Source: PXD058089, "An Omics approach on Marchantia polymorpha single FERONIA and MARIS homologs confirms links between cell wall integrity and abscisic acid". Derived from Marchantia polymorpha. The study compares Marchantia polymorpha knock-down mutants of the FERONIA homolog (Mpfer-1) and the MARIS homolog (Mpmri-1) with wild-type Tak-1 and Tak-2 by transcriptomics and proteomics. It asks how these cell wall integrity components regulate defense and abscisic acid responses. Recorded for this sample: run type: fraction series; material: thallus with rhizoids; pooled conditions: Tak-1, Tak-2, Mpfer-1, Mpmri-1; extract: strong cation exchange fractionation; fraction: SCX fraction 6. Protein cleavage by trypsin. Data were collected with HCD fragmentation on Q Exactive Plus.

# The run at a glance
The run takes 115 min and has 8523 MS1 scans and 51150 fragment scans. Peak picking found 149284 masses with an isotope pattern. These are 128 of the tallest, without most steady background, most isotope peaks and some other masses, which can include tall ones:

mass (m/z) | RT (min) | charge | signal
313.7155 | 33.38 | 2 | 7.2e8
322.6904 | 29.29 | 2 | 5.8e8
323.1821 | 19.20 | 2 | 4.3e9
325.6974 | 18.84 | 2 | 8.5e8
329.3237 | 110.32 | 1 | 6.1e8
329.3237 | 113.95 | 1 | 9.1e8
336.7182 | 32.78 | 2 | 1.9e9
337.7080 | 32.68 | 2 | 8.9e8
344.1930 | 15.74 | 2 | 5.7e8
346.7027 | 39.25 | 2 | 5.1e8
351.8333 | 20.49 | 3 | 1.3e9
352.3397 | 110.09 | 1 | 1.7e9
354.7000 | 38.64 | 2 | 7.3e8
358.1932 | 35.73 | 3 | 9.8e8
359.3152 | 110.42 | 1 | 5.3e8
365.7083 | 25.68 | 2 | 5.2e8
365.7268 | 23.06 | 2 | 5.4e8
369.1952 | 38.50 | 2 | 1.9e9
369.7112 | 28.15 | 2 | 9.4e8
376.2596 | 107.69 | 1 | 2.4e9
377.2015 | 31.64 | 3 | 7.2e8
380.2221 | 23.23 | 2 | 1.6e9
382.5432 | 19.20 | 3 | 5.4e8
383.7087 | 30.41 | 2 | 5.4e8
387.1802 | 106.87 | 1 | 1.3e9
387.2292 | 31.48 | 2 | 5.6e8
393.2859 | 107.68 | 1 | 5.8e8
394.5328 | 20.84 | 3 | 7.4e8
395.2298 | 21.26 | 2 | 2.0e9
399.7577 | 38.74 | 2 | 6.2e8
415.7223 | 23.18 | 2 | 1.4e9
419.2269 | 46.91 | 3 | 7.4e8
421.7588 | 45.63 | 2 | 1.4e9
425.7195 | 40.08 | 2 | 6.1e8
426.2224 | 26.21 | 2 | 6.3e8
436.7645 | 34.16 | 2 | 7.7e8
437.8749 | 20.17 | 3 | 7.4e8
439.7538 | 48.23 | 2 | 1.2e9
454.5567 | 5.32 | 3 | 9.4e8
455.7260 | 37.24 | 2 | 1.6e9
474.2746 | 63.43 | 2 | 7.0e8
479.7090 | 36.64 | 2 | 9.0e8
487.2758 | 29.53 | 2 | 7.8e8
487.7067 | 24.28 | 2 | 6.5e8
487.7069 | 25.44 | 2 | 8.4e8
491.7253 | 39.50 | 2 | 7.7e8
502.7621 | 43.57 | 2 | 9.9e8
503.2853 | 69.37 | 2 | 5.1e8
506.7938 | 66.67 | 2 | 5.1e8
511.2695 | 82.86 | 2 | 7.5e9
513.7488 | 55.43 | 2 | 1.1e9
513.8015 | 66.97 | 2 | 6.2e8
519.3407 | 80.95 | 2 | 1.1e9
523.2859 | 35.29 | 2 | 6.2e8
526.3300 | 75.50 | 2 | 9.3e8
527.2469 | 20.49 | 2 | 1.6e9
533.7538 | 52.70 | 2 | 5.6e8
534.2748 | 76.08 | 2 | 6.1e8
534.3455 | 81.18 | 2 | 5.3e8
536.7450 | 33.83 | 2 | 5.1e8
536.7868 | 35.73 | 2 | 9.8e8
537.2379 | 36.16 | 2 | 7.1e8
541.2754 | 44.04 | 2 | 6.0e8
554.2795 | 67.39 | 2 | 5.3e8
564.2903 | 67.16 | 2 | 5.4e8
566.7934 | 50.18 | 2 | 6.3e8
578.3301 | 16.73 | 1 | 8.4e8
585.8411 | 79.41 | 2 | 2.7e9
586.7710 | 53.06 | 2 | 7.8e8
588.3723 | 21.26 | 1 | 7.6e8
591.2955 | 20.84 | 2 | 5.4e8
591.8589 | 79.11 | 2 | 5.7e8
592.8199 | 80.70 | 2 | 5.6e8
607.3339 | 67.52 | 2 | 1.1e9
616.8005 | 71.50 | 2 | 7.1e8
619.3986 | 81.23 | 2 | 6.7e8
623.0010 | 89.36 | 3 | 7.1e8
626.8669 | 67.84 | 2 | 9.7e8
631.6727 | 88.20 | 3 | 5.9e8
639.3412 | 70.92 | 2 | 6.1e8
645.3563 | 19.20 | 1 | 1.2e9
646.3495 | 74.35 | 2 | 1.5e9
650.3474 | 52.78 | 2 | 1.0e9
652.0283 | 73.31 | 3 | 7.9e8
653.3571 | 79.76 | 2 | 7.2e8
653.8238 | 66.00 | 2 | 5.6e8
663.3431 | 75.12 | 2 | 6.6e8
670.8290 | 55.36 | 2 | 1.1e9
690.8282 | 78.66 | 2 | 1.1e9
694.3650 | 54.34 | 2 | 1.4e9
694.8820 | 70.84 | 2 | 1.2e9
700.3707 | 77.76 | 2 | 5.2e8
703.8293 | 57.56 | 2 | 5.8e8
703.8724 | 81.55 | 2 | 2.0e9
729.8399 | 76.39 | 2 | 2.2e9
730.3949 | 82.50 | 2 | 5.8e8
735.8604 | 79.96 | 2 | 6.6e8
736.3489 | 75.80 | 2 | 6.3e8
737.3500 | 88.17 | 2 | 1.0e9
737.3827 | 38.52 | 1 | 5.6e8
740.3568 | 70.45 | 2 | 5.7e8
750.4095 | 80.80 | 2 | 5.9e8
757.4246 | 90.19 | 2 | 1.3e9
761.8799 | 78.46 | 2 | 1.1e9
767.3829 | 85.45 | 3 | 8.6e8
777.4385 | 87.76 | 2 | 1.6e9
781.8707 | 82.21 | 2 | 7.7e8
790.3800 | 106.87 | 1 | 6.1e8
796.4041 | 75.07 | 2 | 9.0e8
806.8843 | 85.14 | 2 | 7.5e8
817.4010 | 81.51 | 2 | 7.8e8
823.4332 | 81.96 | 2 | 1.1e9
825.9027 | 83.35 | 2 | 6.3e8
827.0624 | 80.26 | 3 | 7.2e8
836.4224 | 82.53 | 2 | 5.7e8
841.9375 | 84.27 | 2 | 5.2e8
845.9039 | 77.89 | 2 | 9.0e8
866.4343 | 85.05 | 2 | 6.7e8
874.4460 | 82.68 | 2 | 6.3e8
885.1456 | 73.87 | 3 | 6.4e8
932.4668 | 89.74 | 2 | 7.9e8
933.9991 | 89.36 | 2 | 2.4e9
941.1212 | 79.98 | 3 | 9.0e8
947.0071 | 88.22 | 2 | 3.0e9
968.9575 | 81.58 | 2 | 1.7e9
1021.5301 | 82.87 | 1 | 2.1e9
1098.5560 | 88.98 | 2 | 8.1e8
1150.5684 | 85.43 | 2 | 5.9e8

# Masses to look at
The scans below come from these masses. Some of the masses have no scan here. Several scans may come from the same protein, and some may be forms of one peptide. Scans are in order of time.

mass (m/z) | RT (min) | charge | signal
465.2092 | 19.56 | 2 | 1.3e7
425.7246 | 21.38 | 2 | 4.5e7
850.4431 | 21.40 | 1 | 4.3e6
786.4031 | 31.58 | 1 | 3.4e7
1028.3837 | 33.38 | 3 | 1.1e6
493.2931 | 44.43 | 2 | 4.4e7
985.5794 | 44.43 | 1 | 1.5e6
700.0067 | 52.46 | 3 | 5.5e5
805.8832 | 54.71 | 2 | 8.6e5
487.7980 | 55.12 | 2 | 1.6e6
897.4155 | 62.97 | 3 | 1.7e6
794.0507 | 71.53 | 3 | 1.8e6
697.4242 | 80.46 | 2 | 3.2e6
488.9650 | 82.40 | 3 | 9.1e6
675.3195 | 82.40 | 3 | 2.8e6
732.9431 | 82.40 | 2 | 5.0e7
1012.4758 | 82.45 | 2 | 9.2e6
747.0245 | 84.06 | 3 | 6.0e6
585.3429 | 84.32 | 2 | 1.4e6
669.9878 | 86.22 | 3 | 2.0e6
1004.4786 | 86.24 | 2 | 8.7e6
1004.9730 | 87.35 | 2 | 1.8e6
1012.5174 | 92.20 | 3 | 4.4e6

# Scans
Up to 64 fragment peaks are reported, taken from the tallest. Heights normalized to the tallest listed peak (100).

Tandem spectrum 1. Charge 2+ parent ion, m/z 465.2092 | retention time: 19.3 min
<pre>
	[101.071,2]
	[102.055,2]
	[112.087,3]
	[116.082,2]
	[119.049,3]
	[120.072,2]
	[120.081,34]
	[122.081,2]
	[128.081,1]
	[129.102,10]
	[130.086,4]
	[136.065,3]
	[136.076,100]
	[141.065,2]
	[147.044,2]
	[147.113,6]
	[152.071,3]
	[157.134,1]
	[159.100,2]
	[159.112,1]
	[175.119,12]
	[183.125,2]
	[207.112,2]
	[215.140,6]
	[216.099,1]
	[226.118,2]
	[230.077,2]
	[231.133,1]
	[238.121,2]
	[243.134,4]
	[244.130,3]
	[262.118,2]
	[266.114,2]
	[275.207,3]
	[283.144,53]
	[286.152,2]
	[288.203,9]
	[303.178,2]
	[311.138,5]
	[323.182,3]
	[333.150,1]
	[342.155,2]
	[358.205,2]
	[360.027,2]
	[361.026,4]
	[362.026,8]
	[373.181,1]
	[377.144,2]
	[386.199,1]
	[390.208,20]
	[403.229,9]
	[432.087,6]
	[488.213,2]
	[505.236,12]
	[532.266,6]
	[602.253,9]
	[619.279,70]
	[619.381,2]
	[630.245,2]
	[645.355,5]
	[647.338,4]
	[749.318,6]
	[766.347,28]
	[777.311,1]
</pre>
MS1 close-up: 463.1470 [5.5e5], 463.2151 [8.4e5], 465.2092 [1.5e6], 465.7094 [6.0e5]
Rank 1: not identified

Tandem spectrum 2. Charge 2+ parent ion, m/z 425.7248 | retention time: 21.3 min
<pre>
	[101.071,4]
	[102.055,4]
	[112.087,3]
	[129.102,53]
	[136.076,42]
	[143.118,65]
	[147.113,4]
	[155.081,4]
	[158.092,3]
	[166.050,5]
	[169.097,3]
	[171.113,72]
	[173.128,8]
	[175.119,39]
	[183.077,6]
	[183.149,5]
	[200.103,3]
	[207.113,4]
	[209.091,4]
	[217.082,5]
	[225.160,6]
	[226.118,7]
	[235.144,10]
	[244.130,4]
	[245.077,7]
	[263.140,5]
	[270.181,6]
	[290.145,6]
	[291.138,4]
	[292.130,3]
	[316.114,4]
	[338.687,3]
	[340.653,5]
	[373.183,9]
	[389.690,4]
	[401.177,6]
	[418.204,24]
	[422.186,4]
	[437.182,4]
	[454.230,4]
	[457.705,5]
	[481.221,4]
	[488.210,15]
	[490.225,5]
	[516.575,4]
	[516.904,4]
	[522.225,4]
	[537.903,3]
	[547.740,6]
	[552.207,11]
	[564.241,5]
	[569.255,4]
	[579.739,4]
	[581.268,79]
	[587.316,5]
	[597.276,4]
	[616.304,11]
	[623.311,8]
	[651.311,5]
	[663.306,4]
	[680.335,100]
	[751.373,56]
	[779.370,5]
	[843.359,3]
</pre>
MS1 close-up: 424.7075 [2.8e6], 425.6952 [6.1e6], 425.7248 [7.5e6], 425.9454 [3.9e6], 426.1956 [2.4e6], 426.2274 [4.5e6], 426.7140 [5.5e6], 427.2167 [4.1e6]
Rank 1: VAVYQDR
Confidence: 99%
Source protein: Single-stranded DNA-binding protein (AXG93_1390s1230, A0A176W7U1)
Assignments:
101.071 → immonium Q
112.087 → immonium R-NH3
136.076 → immonium Y
143.118 → a2
158.092 → y1-NH3
171.113 → b2
175.119 → y1
235.144 → internal-VY-CO
263.140 → internal-VY
270.181 → b3
290.145 → y2
291.138 → y4^2+
292.130 → internal-YQ
401.177 → y3-NH3
418.204 → y3
564.241 → y4-NH3
581.268 → y4
663.306 → y5-NH3
680.335 → y5
751.373 → y6

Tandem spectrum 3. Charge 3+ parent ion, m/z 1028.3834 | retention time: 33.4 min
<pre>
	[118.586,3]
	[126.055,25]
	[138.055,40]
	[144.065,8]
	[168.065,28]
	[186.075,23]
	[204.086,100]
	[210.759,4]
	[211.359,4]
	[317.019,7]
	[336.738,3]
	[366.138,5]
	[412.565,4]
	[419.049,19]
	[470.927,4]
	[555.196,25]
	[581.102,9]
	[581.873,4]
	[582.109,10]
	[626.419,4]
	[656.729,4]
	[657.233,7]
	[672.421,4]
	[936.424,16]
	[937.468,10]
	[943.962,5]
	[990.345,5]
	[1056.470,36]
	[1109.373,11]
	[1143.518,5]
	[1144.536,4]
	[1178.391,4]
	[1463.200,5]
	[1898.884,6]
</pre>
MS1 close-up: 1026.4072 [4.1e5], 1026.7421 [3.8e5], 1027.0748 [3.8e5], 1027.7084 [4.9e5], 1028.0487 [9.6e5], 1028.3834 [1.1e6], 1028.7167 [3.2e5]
Rank 1: no reliable match

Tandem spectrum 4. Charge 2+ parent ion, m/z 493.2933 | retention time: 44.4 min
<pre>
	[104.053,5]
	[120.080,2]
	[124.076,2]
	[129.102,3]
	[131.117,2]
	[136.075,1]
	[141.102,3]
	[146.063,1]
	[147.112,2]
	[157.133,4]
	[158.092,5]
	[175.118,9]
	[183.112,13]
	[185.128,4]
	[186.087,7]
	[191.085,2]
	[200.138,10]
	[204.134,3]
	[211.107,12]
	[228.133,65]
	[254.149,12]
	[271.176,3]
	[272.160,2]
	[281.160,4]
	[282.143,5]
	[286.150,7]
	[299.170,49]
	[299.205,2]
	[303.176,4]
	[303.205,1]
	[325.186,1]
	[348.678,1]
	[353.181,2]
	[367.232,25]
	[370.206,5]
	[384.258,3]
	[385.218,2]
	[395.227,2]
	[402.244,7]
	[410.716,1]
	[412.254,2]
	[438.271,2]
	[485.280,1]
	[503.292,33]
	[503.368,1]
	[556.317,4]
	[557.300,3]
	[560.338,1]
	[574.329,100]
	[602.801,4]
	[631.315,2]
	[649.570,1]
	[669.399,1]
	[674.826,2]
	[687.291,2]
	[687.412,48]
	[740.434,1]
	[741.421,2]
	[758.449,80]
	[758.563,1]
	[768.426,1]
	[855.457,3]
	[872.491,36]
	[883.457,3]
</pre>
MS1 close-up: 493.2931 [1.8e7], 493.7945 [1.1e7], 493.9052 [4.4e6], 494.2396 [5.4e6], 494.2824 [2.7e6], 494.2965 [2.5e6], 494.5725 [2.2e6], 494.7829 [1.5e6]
Rank 1: INALATVQR
Confidence: 99%
Source protein: CobW C-terminal domain-containing protein (AXG93_620s1220, A0A176VT33)
Assignments:
157.133 → internal-AL-CO
158.092 → y1-NH3
175.118 → y1
185.128 → internal-AL
186.087 → internal-NA
200.138 → a2
211.107 → b2-NH3
228.133 → b2
254.149 → internal-ATV-H2O
271.176 → a3
272.160 → internal-ATV
281.160 → b3-H2O
282.143 → b3-NH3
286.150 → y2-NH3
299.170 → b3
303.176 → y2
370.206 → internal-NALA
384.258 → a4
385.218 → y3-NH3
395.227 → b4-NH3
402.244 → y3
412.254 → b4
485.280 → y4-H2O
503.292 → y4
556.317 → y5-H2O
557.300 → y5-NH3
574.329 → y5
669.399 → y6-H2O
687.412 → y6
740.434 → y7-H2O
741.421 → y7-NH3
758.449 → y7
855.457 → y8-NH3
872.491 → y8

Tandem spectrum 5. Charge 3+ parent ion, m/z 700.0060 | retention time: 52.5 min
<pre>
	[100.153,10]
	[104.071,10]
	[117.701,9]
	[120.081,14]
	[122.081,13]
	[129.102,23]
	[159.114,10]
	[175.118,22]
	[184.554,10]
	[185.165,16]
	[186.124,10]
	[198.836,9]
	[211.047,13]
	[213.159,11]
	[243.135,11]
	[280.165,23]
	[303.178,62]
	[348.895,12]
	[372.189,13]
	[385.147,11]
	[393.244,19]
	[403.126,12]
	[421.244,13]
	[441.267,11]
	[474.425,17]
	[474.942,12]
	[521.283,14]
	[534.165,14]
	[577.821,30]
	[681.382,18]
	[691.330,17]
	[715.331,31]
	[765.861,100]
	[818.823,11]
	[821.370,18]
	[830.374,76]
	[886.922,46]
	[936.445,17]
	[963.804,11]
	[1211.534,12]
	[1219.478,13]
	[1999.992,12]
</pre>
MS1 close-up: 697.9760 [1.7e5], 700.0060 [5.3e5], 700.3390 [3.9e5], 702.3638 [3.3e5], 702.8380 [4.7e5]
Rank 1: EPVLETGGRPEASDEIDQR
Confidence: 90%
Source protein: Uncharacterized protein (AXG93_1487s1040, A0A176WN33)
Assignments:
175.118 → y1
185.165 → internal-VL-CO
213.159 → internal-VL
243.135 → internal-LE
303.178 → y2
421.244 → b4-H2O
715.331 → y13^2+
765.861 → y14^2+
821.370 → y15-H2O^2+
830.374 → y15^2+
886.922 → y16^2+
936.445 → y17^2+

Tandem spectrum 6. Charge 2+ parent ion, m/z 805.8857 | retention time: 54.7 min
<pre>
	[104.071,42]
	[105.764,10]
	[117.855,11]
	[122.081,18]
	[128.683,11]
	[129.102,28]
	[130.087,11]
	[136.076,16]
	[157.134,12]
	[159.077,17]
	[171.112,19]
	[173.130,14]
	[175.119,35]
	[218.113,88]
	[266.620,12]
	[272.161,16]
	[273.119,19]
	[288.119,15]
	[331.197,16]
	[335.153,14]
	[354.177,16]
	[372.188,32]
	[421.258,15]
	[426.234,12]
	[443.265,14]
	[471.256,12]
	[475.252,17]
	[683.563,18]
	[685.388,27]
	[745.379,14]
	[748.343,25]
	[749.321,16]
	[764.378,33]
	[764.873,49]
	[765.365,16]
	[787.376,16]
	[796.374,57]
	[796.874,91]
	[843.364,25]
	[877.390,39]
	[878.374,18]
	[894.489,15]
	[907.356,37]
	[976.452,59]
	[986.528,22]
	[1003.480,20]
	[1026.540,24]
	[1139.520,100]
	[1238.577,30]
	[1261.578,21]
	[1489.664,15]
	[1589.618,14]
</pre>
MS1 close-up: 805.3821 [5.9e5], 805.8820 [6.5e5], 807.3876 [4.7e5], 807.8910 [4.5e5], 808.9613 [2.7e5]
Rank 1: VGSQVYVEGNIEC[+57.0215]R at M+1
Confidence: 99%
Source protein: Single-stranded DNA-binding protein (AXG93_1390s1230, A0A176W7U1)
Assignments:
129.102 → a2
136.076 → immonium Y
175.119 → y1
273.119 → internal-GSQ
335.153 → y2
354.177 → b4-H2O
372.188 → b4
443.265 → a5
471.256 → b5
748.343 → y6
796.374 → prec-H2O^2+
796.874 → prec-NH3^2+
877.390 → y7
976.452 → y8
1139.520 → y9
1238.577 → y10

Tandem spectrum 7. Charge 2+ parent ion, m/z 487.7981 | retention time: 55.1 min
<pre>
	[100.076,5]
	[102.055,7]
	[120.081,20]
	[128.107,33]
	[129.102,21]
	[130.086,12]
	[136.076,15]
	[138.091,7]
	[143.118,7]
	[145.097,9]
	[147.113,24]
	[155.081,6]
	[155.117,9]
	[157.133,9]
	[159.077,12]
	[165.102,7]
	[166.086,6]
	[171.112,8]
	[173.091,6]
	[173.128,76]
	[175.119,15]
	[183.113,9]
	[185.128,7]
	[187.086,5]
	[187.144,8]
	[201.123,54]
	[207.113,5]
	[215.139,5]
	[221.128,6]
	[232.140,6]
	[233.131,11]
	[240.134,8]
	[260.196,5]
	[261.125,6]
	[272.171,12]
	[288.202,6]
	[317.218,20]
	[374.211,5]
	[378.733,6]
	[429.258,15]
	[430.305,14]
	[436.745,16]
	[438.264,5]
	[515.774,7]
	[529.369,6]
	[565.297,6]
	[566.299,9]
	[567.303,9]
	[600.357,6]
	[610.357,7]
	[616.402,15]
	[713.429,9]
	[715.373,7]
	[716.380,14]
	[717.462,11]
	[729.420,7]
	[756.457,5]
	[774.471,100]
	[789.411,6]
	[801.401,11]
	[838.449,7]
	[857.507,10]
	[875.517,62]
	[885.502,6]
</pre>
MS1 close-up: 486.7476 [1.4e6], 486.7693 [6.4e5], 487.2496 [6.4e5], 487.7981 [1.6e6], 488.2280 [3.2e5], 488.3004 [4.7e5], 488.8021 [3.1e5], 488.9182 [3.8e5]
Rank 1: VTGTSVLGIK
Confidence: 99%
Source protein: Proteasome subunit beta (AXG93_3457s1260, A0A176VZG3)
Assignments:
129.102 → y1-H2O
130.086 → y1-NH3
143.118 → internal-LG-CO
147.113 → y1
159.077 → internal-TG
171.112 → internal-LG
173.128 → a2
183.113 → b2-H2O
201.123 → b2
240.134 → b3-H2O
260.196 → y2
317.218 → y3
378.733 → y8-H2O^2+
429.258 → y9-H2O^2+
430.305 → y4
438.264 → y9^2+
529.369 → y5
616.402 → y6
756.457 → y8-H2O
774.471 → y8
857.507 → y9-H2O
875.517 → y9

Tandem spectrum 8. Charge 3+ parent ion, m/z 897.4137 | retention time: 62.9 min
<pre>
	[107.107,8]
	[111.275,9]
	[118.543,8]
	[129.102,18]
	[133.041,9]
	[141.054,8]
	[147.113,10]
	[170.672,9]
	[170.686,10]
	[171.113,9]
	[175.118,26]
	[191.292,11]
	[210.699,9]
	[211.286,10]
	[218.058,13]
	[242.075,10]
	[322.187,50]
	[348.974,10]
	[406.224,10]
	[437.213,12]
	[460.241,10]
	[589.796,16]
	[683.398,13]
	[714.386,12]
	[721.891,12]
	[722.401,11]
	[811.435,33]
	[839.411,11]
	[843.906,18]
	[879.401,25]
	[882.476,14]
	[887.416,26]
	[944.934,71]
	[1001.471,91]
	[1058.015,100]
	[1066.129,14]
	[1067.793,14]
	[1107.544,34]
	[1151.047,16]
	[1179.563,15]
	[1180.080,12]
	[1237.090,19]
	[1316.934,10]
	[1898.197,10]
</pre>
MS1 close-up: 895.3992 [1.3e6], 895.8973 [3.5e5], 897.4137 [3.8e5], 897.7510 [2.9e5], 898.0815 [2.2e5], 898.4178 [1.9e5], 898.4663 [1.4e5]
Rank 1: GC[+57.0215]DGSVLLDSSSNSGEKDAPPNAGSLR
Confidence: 99%
Source protein: Peroxidase (Mp_3g12240, A0AAF6B008)
Assignments:
133.041 → immonium C(cam)
175.118 → y1
218.058 → b2
406.224 → y8^2+
437.213 → internal-PPNAG
714.386 → y7
811.435 → y8
843.906 → y17^2+
882.476 → y9
887.416 → y18^2+
944.934 → y19^2+
1001.471 → y20^2+
1058.015 → y21^2+
1107.544 → y22^2+
1151.047 → y23^2+
1179.563 → y24^2+
1237.090 → y25^2+

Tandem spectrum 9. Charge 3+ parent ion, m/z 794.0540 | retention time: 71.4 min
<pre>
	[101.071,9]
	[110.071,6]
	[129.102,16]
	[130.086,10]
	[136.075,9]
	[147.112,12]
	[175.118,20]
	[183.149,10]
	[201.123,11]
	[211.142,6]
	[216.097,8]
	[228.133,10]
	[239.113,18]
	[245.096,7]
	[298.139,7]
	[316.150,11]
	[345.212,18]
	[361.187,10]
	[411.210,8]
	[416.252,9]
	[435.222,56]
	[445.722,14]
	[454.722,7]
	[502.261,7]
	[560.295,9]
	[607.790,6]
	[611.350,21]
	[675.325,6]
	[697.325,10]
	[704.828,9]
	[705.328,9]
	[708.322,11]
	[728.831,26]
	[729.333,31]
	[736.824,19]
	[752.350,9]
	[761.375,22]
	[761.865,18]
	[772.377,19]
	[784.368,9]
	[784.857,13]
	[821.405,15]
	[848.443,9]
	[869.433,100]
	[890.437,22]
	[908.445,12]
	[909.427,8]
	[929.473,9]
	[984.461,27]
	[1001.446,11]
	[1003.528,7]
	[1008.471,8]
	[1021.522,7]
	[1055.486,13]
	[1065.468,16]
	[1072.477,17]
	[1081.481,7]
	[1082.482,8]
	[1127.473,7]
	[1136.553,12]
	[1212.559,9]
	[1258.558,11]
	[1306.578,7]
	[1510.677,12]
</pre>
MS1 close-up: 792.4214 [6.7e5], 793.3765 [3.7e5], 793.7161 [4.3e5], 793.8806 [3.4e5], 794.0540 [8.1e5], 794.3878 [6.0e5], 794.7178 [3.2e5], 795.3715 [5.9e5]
Rank 1: HTPGISDLSLDSTADPPDGSAPTK at M+1
Confidence: 90%
Source protein: Probable RNA polymerase II nuclear localization protein SLC7A6OS (AXG93_59s1280, A0A176W3S5)
Assignments:
110.071 → immonium H
129.102 → y1-H2O
130.086 → y1-NH3
147.112 → y1
201.123 → internal-IS
216.097 → internal-GSA
239.113 → b2
298.139 → internal-ISD-H2O
316.150 → internal-ISD
345.212 → y3
411.210 → b8^2+
416.252 → y4
435.222 → y9^2+
445.722 → b9-H2O^2+
454.722 → b9^2+
502.261 → b10-H2O^2+
560.295 → y6
675.325 → y7
708.322 → b7
772.377 → y8
821.405 → b8
869.433 → y9
890.437 → b9-H2O
908.445 → b9
984.461 → y10
1003.528 → b10-H2O
1021.522 → b10
1055.486 → y11
1136.553 → b11
1510.677 → b15

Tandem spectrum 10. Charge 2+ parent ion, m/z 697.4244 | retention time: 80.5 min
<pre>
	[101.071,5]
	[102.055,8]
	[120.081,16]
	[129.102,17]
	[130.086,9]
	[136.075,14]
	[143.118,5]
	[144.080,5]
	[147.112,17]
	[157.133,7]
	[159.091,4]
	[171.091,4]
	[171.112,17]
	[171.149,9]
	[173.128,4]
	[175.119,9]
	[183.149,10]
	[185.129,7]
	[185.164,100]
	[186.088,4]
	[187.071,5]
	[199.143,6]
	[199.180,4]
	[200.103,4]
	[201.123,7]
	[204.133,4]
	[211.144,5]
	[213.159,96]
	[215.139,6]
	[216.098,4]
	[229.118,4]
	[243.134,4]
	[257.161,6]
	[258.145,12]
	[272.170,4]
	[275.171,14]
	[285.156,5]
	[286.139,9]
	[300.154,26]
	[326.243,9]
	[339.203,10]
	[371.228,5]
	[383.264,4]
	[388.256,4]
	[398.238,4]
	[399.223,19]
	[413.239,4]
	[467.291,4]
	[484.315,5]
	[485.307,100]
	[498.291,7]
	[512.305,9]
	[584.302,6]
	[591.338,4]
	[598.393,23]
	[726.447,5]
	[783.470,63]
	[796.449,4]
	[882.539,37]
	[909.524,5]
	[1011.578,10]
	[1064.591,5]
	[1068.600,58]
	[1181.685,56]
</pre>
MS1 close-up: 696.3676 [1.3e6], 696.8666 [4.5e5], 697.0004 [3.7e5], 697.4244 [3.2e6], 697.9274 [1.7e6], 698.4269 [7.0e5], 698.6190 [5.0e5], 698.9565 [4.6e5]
Rank 1: IVLGEVGQLPIQK
Confidence: 99%
Source protein: Single-stranded DNA-binding protein (AXG93_1390s1230, A0A176W7U1)
Assignments:
101.071 → immonium Q
102.055 → immonium E
129.102 → y1-H2O
130.086 → y1-NH3
143.118 → internal-LG-CO
147.112 → y1
171.112 → internal-LG
183.149 → internal-LP-CO
185.164 → a2
186.088 → internal-GQ
187.071 → internal-GE
201.123 → internal-EV-CO
211.144 → internal-LP
213.159 → b2
229.118 → internal-EV
257.161 → y2-H2O
258.145 → y2-NH3
275.171 → y2
285.156 → internal-VGQ
286.139 → internal-GEV
300.154 → internal-LGE
326.243 → b3
339.203 → internal-QLP
371.228 → y3-NH3
383.264 → b4
388.256 → y3
398.238 → internal-VGQL
399.223 → internal-VLGE
484.315 → a5
485.307 → y4
512.305 → b5
598.393 → y5
726.447 → y6
783.470 → y7
796.449 → b8
882.539 → y8
1011.578 → y9
1068.600 → y10
1181.685 → y11

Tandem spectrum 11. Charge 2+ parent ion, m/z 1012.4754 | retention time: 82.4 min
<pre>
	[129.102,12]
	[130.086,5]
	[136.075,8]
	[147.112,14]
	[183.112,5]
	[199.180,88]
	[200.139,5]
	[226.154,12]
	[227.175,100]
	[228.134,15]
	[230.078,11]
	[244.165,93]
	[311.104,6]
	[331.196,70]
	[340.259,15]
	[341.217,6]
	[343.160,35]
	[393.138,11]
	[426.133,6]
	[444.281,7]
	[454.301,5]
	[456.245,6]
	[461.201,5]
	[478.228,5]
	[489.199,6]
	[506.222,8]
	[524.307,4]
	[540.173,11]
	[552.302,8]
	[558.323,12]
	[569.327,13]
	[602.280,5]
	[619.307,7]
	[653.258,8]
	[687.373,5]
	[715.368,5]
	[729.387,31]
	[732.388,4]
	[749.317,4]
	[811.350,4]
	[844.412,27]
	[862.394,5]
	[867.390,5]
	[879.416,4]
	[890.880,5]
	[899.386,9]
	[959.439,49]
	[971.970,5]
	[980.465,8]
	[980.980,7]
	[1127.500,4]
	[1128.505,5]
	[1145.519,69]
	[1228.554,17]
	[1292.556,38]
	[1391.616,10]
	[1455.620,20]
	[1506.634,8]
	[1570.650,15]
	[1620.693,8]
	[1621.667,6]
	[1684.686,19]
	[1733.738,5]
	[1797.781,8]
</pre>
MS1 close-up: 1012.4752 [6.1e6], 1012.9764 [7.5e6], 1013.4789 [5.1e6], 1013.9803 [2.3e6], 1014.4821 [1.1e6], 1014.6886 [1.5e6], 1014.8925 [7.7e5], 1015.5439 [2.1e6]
Rank 1: LILNDYM[+15.9949]WDDGNNLSPK
Confidence: 99%
Source protein: Proteasome subunit beta (AXG93_3457s1260, A0A176VZG3)
Assignments:
129.102 → y1-H2O
130.086 → y1-NH3
136.075 → immonium Y
147.112 → y1
199.180 → a2
200.139 → internal-LN-CO
226.154 → y2-H2O
227.175 → b2
228.134 → internal-LN
230.078 → internal-ND
244.165 → y2
311.104 → internal-YM[+15.9949]
331.196 → y3
340.259 → b3
341.217 → internal-ILN
343.160 → internal-LND
393.138 → internal-NDY
426.133 → internal-DYM[+15.9949]
444.281 → y4
454.301 → b4
456.245 → internal-ILND
506.222 → internal-LNDY
540.173 → internal-NDYM[+15.9949]
552.302 → b5-NH3
558.323 → y5
569.327 → b5
715.368 → b6-NH3
729.387 → y7
732.388 → b6
844.412 → y8
862.394 → b7-NH3
867.390 → y15-CH4SO^2+
890.880 → y15-NH3^2+
899.386 → y15^2+
959.439 → y9
1127.500 → y10-H2O
1128.505 → y10-H2O isotope
1145.519 → y10
1228.554 → y11-CH4SO
1292.556 → y11
1391.616 → y12-CH4SO
1455.620 → y12
1570.650 → y13
1620.693 → y14-CH4SO
1684.686 → y14
1797.781 → y15

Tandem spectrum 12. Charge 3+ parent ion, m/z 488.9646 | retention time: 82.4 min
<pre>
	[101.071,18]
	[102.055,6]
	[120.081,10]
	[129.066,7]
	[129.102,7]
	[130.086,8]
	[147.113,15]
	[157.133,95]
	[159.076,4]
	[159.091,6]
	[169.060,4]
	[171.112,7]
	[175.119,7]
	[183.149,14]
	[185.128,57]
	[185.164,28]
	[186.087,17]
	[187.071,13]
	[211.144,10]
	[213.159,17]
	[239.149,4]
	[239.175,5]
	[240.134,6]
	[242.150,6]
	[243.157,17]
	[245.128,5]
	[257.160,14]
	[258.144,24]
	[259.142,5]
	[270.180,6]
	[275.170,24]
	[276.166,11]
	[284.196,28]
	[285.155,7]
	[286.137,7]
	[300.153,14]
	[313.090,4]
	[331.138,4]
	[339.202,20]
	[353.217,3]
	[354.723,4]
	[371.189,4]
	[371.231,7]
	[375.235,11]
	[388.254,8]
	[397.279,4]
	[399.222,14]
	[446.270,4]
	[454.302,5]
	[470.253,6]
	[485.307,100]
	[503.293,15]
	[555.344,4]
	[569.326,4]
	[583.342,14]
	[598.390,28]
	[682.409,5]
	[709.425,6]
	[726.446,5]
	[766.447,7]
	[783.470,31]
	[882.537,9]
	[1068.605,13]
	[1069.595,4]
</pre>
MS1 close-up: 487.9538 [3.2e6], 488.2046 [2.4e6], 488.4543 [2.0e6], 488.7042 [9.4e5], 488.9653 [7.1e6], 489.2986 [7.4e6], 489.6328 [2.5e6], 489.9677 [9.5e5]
Against scan 10, the neutral mass is about 71.04 Da heavier. Shared peaks include that scan's y2, y3, y4, y5, y6, y7, y8 and y10. Shifted by that mass: that scan's b2 to 284.196 (b3 here), b3 to 397.279 (b4 here), b4 to 454.302 (b5 here), b5 to 583.342 (b6 here).
Rank 1: AIVLGEVGQLPIQK
Confidence: 99%
Source protein: Single-stranded DNA-binding protein (AXG93_1390s1230, A0A176W7U1)
Assignments:
101.071 → immonium Q
102.055 → immonium E
129.102 → y1-H2O
130.086 → y1-NH3
147.113 → y1
157.133 → a2
159.076 → internal-GE-CO
169.060 → internal-GE-H2O
171.112 → internal-LG
183.149 → internal-LP-CO
185.128 → b2
185.164 → internal-IV-CO
186.087 → internal-GQ
187.071 → internal-GE
211.144 → internal-LP
213.159 → internal-IV
242.150 → internal-QL
243.157 → y4^2+
257.160 → y2-H2O
258.144 → y2-NH3
270.180 → internal-VLG
275.170 → y2
284.196 → b3
285.155 → internal-VGQ
286.137 → internal-GEV
300.153 → internal-LGE
339.202 → internal-QLP
371.231 → y3-NH3
388.254 → y3
397.279 → b4
399.222 → internal-VLGE
454.302 → b5
485.307 → y4
583.342 → b6
598.390 → y5
682.409 → b7
709.425 → y6-NH3
726.446 → y6
766.447 → y7-NH3
783.470 → y7
882.537 → y8
1068.605 → y10

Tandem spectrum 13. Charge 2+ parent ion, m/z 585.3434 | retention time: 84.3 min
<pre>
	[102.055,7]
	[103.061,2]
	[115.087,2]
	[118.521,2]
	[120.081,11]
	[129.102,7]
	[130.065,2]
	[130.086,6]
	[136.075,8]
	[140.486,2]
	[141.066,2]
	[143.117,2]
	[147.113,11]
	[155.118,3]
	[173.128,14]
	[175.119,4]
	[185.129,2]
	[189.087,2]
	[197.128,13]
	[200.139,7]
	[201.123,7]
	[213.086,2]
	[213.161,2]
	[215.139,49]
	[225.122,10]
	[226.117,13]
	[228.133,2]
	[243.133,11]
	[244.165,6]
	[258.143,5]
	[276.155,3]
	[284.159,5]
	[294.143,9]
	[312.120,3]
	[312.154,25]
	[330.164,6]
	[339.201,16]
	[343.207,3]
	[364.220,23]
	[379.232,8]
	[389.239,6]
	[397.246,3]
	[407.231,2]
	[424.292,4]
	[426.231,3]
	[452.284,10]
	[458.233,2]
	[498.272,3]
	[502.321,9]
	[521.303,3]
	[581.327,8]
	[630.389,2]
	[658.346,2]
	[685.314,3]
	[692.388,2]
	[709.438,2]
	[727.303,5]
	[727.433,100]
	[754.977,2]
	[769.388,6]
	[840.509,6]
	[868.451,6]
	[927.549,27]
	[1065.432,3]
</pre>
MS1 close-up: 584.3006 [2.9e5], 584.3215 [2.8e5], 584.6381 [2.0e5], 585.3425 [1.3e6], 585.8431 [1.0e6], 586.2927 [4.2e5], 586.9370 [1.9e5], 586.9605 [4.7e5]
Rank 1: ELSLPQLLEK
Confidence: 99%
Source protein: Probable RNA polymerase II nuclear localization protein SLC7A6OS (AXG93_59s1280, A0A176W3S5)
Assignments:
102.055 → a1
129.102 → y1-H2O
130.086 → y1-NH3
147.113 → y1
173.128 → internal-LS-CO
201.123 → internal-LS
215.139 → a2
225.122 → b2-H2O
226.117 → internal-PQ
243.133 → b2
258.143 → y2-H2O
276.155 → y2
312.154 → b3-H2O
330.164 → b3
339.201 → internal-LPQ
364.220 → y6^2+
389.239 → y3
426.231 → internal-SLPQ
452.284 → internal-LPQL
502.321 → y4
581.327 → internal-PQLLE
727.433 → y6
840.509 → y7
927.549 → y8

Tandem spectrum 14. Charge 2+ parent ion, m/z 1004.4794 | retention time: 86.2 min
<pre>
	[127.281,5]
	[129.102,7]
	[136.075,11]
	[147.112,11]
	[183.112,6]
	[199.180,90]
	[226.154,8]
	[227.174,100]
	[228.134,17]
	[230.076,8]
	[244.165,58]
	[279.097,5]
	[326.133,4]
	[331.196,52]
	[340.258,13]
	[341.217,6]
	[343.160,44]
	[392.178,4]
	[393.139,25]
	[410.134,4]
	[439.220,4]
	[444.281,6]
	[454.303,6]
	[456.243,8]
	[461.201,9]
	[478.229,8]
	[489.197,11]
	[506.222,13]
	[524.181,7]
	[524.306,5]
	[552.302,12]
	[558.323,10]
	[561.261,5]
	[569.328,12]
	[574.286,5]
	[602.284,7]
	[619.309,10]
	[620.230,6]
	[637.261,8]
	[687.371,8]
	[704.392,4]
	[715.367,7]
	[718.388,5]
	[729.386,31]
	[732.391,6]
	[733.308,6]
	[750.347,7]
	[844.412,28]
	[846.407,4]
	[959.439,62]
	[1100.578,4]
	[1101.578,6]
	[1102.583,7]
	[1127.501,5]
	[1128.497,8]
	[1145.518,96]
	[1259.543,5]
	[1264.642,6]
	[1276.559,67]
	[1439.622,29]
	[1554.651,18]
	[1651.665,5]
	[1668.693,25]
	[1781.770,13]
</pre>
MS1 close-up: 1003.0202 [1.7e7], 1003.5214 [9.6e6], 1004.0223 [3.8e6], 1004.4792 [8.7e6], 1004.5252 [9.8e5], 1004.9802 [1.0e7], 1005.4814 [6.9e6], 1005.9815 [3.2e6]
Compared with scan 11, the neutral mass is about 15.99 Da lighter. Shared peaks include that scan's y2, y3, y4, y5, y7, y8, y9 and y10. Moved by the same mass: that scan's y11 to 1276.559, y12 to 1439.622, y13 to 1554.651, y14 to 1668.693, y15 to 1781.770.
Rank 1: LILNDYMWDDGNNLSPK
Confidence: 99%
Source protein: Proteasome subunit beta (AXG93_3457s1260, A0A176VZG3)
Assignments:
129.102 → y1-H2O
136.075 → immonium Y
147.112 → y1
199.180 → a2
226.154 → y2-H2O
227.174 → b2
228.134 → internal-LN
230.076 → internal-ND
244.165 → y2
279.097 → internal-DY
331.196 → y3
340.258 → b3
341.217 → internal-ILN
343.160 → internal-LND
393.139 → internal-NDY
410.134 → internal-DYM
444.281 → y4
454.303 → b4
456.243 → internal-ILND
506.222 → internal-LNDY
524.181 → internal-NDYM
552.302 → b5-NH3
558.323 → y5
569.328 → b5
704.392 → a6
715.367 → b6-NH3
729.386 → y7
732.391 → b6
844.412 → y8
846.407 → b7-NH3
959.439 → y9
1127.501 → y10-H2O
1128.497 → y10-NH3
1145.518 → y10
1276.559 → y11
1439.622 → y12
1554.651 → y13
1651.665 → y14-NH3
1668.693 → y14
1781.770 → y15

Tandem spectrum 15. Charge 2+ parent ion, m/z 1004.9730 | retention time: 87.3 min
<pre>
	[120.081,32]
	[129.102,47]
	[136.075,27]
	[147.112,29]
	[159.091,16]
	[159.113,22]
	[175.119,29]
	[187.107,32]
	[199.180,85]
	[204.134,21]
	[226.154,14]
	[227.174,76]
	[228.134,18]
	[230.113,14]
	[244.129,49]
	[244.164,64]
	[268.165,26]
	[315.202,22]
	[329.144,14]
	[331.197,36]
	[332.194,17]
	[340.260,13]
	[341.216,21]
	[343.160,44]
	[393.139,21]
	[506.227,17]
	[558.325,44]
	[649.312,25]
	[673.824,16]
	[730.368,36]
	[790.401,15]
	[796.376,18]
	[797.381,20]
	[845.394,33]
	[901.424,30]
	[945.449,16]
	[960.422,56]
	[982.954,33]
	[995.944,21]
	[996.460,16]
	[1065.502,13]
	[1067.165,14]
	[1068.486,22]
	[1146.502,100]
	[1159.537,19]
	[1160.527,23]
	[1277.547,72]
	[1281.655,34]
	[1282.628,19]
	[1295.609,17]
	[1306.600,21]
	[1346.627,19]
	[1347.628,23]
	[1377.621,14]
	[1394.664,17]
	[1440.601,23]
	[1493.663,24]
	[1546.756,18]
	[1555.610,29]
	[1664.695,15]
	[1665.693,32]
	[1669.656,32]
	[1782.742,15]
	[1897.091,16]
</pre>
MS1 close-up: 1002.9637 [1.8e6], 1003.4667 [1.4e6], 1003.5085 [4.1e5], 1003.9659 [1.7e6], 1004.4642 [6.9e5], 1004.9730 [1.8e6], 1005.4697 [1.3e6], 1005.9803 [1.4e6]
Relative to scan 14, the neutral mass is about 0.99 Da heavier. Shared peaks include scan 14's b2, b3, y1, y2, y3 and y5. Moved by the same mass: scan 14's y7 to 730.368, y8 to 845.394, y9 to 960.422, y10 to 1146.502, y11 to 1277.547.
Rank 1: LILNDYMWDDGN[+0.9840]NLSPK
Confidence: 95%
Source protein: Proteasome subunit beta (AXG93_3457s1260, A0A176VZG3)
Assignments:
129.102 → y1-H2O
136.075 → immonium Y
147.112 → y1
159.091 → immonium W
199.180 → a2
226.154 → y2-H2O
227.174 → b2
228.134 → internal-LN
244.164 → y2
331.197 → y3
340.260 → b3
341.216 → internal-ILN
343.160 → internal-LND
393.139 → internal-NDY
558.325 → y5
730.368 → y7
845.394 → y8
960.422 → y9
996.460 → prec-NH3^2+
1146.502 → y10
1277.547 → y11
1440.601 → y12
1555.610 → y13
1669.656 → y14
1782.742 → y15

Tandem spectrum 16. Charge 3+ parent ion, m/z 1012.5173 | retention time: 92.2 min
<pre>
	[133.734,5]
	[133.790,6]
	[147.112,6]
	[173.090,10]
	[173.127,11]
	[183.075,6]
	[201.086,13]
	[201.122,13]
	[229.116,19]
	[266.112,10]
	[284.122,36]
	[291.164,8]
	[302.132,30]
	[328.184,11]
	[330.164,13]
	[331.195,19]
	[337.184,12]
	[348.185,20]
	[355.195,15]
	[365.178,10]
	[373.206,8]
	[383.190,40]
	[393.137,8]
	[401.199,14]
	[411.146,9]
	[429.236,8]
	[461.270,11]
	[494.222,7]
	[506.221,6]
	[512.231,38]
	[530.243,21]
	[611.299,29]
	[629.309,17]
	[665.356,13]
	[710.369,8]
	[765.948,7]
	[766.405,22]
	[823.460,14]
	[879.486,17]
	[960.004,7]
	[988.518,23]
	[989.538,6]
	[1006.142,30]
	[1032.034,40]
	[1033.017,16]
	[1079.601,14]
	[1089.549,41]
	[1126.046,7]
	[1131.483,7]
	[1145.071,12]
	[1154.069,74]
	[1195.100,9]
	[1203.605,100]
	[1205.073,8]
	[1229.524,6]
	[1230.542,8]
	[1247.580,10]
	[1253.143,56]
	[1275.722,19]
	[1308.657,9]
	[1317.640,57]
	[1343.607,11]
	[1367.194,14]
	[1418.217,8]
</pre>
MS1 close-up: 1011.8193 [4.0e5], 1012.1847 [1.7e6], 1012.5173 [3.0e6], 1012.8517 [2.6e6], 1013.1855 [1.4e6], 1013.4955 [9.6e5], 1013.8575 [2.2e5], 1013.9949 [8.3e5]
Rank 1: EATVEVVEDSGSADDRVPVTVITGFLGSGK at M+1
Confidence: 99%
Source protein: CobW C-terminal domain-containing protein (AXG93_620s1220, A0A176VT33)
Assignments:
147.112 → y1
173.090 → a2
173.127 → internal-TV-CO
183.075 → b2-H2O
201.086 → b2
201.122 → internal-TV
229.116 → internal-VE
284.122 → b3-H2O
291.164 → y3
302.132 → b3
328.184 → internal-VEV
330.164 → internal-TVE
348.185 → y4
373.206 → a4
383.190 → b4-H2O
401.199 → b4
461.270 → y5
512.231 → b5-H2O
530.243 → b5
611.299 → b6-H2O
629.309 → b6
665.356 → y7
710.369 → b7-H2O
765.948 → y15^2+
766.405 → y8
823.460 → y16^2+
879.486 → y9
960.004 → y19^2+
988.518 → y20^2+
1032.034 → y21^2+
1079.601 → y11
1089.549 → y22^2+
1126.046 → b22-H2O^2+
1145.071 → y23-H2O^2+
1154.069 → y23^2+
1203.605 → y24^2+
1205.073 → b24-H2O^2+
1253.143 → y25^2+
1275.722 → y13
1308.657 → y26-H2O^2+
1367.194 → y27^2+

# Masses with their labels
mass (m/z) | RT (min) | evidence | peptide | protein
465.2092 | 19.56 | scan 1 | unassigned | -
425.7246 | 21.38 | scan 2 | VAVYQDR | Single-stranded DNA-binding protein (A0A176W7U1)
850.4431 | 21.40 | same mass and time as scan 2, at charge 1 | VAVYQDR | Single-stranded DNA-binding protein (A0A176W7U1)
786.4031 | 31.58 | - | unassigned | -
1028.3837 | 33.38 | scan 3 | unassigned | -
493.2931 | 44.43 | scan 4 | INALATVQR | CobW C-terminal domain-containing protein (A0A176VT33)
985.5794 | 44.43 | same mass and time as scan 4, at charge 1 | INALATVQR | CobW C-terminal domain-containing protein (A0A176VT33)
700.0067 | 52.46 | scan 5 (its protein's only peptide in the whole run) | EPVLETGGRPEASDEIDQR | Uncharacterized protein (A0A176WN33) (rests on one peptide)
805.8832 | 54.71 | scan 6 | VGSQVYVEGNIEC[+57.0215]R at M+1 | Single-stranded DNA-binding protein (A0A176W7U1)
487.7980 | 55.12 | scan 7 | VTGTSVLGIK | Proteasome subunit beta (A0A176VZG3)
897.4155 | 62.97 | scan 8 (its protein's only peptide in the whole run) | GC[+57.0215]DGSVLLDSSSNSGEKDAPPNAGSLR | Peroxidase (A0AAF6B008) (rests on one peptide)
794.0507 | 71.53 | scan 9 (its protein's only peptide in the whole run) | HTPGISDLSLDSTADPPDGSAPTK at M+1 | Probable RNA polymerase II nuclear localization protein SLC7A6OS (A0A176W3S5) (rests on one peptide)
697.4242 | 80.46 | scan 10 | IVLGEVGQLPIQK | Single-stranded DNA-binding protein (A0A176W7U1)
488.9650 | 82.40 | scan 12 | AIVLGEVGQLPIQK | Single-stranded DNA-binding protein (A0A176W7U1)
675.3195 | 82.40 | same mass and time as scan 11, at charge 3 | LILNDYM[+15.9949]WDDGNNLSPK | Proteasome subunit beta (A0A176VZG3)
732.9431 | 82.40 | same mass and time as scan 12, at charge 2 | AIVLGEVGQLPIQK | Single-stranded DNA-binding protein (A0A176W7U1)
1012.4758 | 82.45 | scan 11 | LILNDYM[+15.9949]WDDGNNLSPK | Proteasome subunit beta (A0A176VZG3)
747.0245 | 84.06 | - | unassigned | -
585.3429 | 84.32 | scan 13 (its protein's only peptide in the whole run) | ELSLPQLLEK | Probable RNA polymerase II nuclear localization protein SLC7A6OS (A0A176W3S5) (rests on one peptide)
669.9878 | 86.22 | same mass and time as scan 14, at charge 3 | LILNDYMWDDGNNLSPK | Proteasome subunit beta (A0A176VZG3)
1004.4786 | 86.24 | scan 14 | LILNDYMWDDGNNLSPK | Proteasome subunit beta (A0A176VZG3)
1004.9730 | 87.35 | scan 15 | LILNDYMWDDGN[+0.9840]NLSPK | Proteasome subunit beta (A0A176VZG3)
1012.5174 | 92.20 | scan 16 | EATVEVVEDSGSADDRVPVTVITGFLGSGK at M+1 | CobW C-terminal domain-containing protein (A0A176VT33)

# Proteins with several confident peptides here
- Scans 2, 6, 10 and 12: 4 peptides of Single-stranded DNA-binding protein (AXG93_1390s1230, A0A176W7U1). These scans cover residues 112-125, 169-175 and 186-199 of its 261 residues.
- Scans 4 and 16: 2 peptides of CobW C-terminal domain-containing protein (AXG93_620s1220, A0A176VT33). These scans cover residues 117-146 and 313-321 of its 504 residues.
- Scans 7, 11, 14 and 15: 2 peptides of Proteasome subunit beta (AXG93_3457s1260, A0A176VZG3). These scans cover residues 89-98 and 153-169 of its 306 residues.
- Scans 9 and 13: 2 peptides of Probable RNA polymerase II nuclear localization protein SLC7A6OS (AXG93_59s1280, A0A176W3S5). These scans cover residues 126-149 and 165-174 of its 408 residues.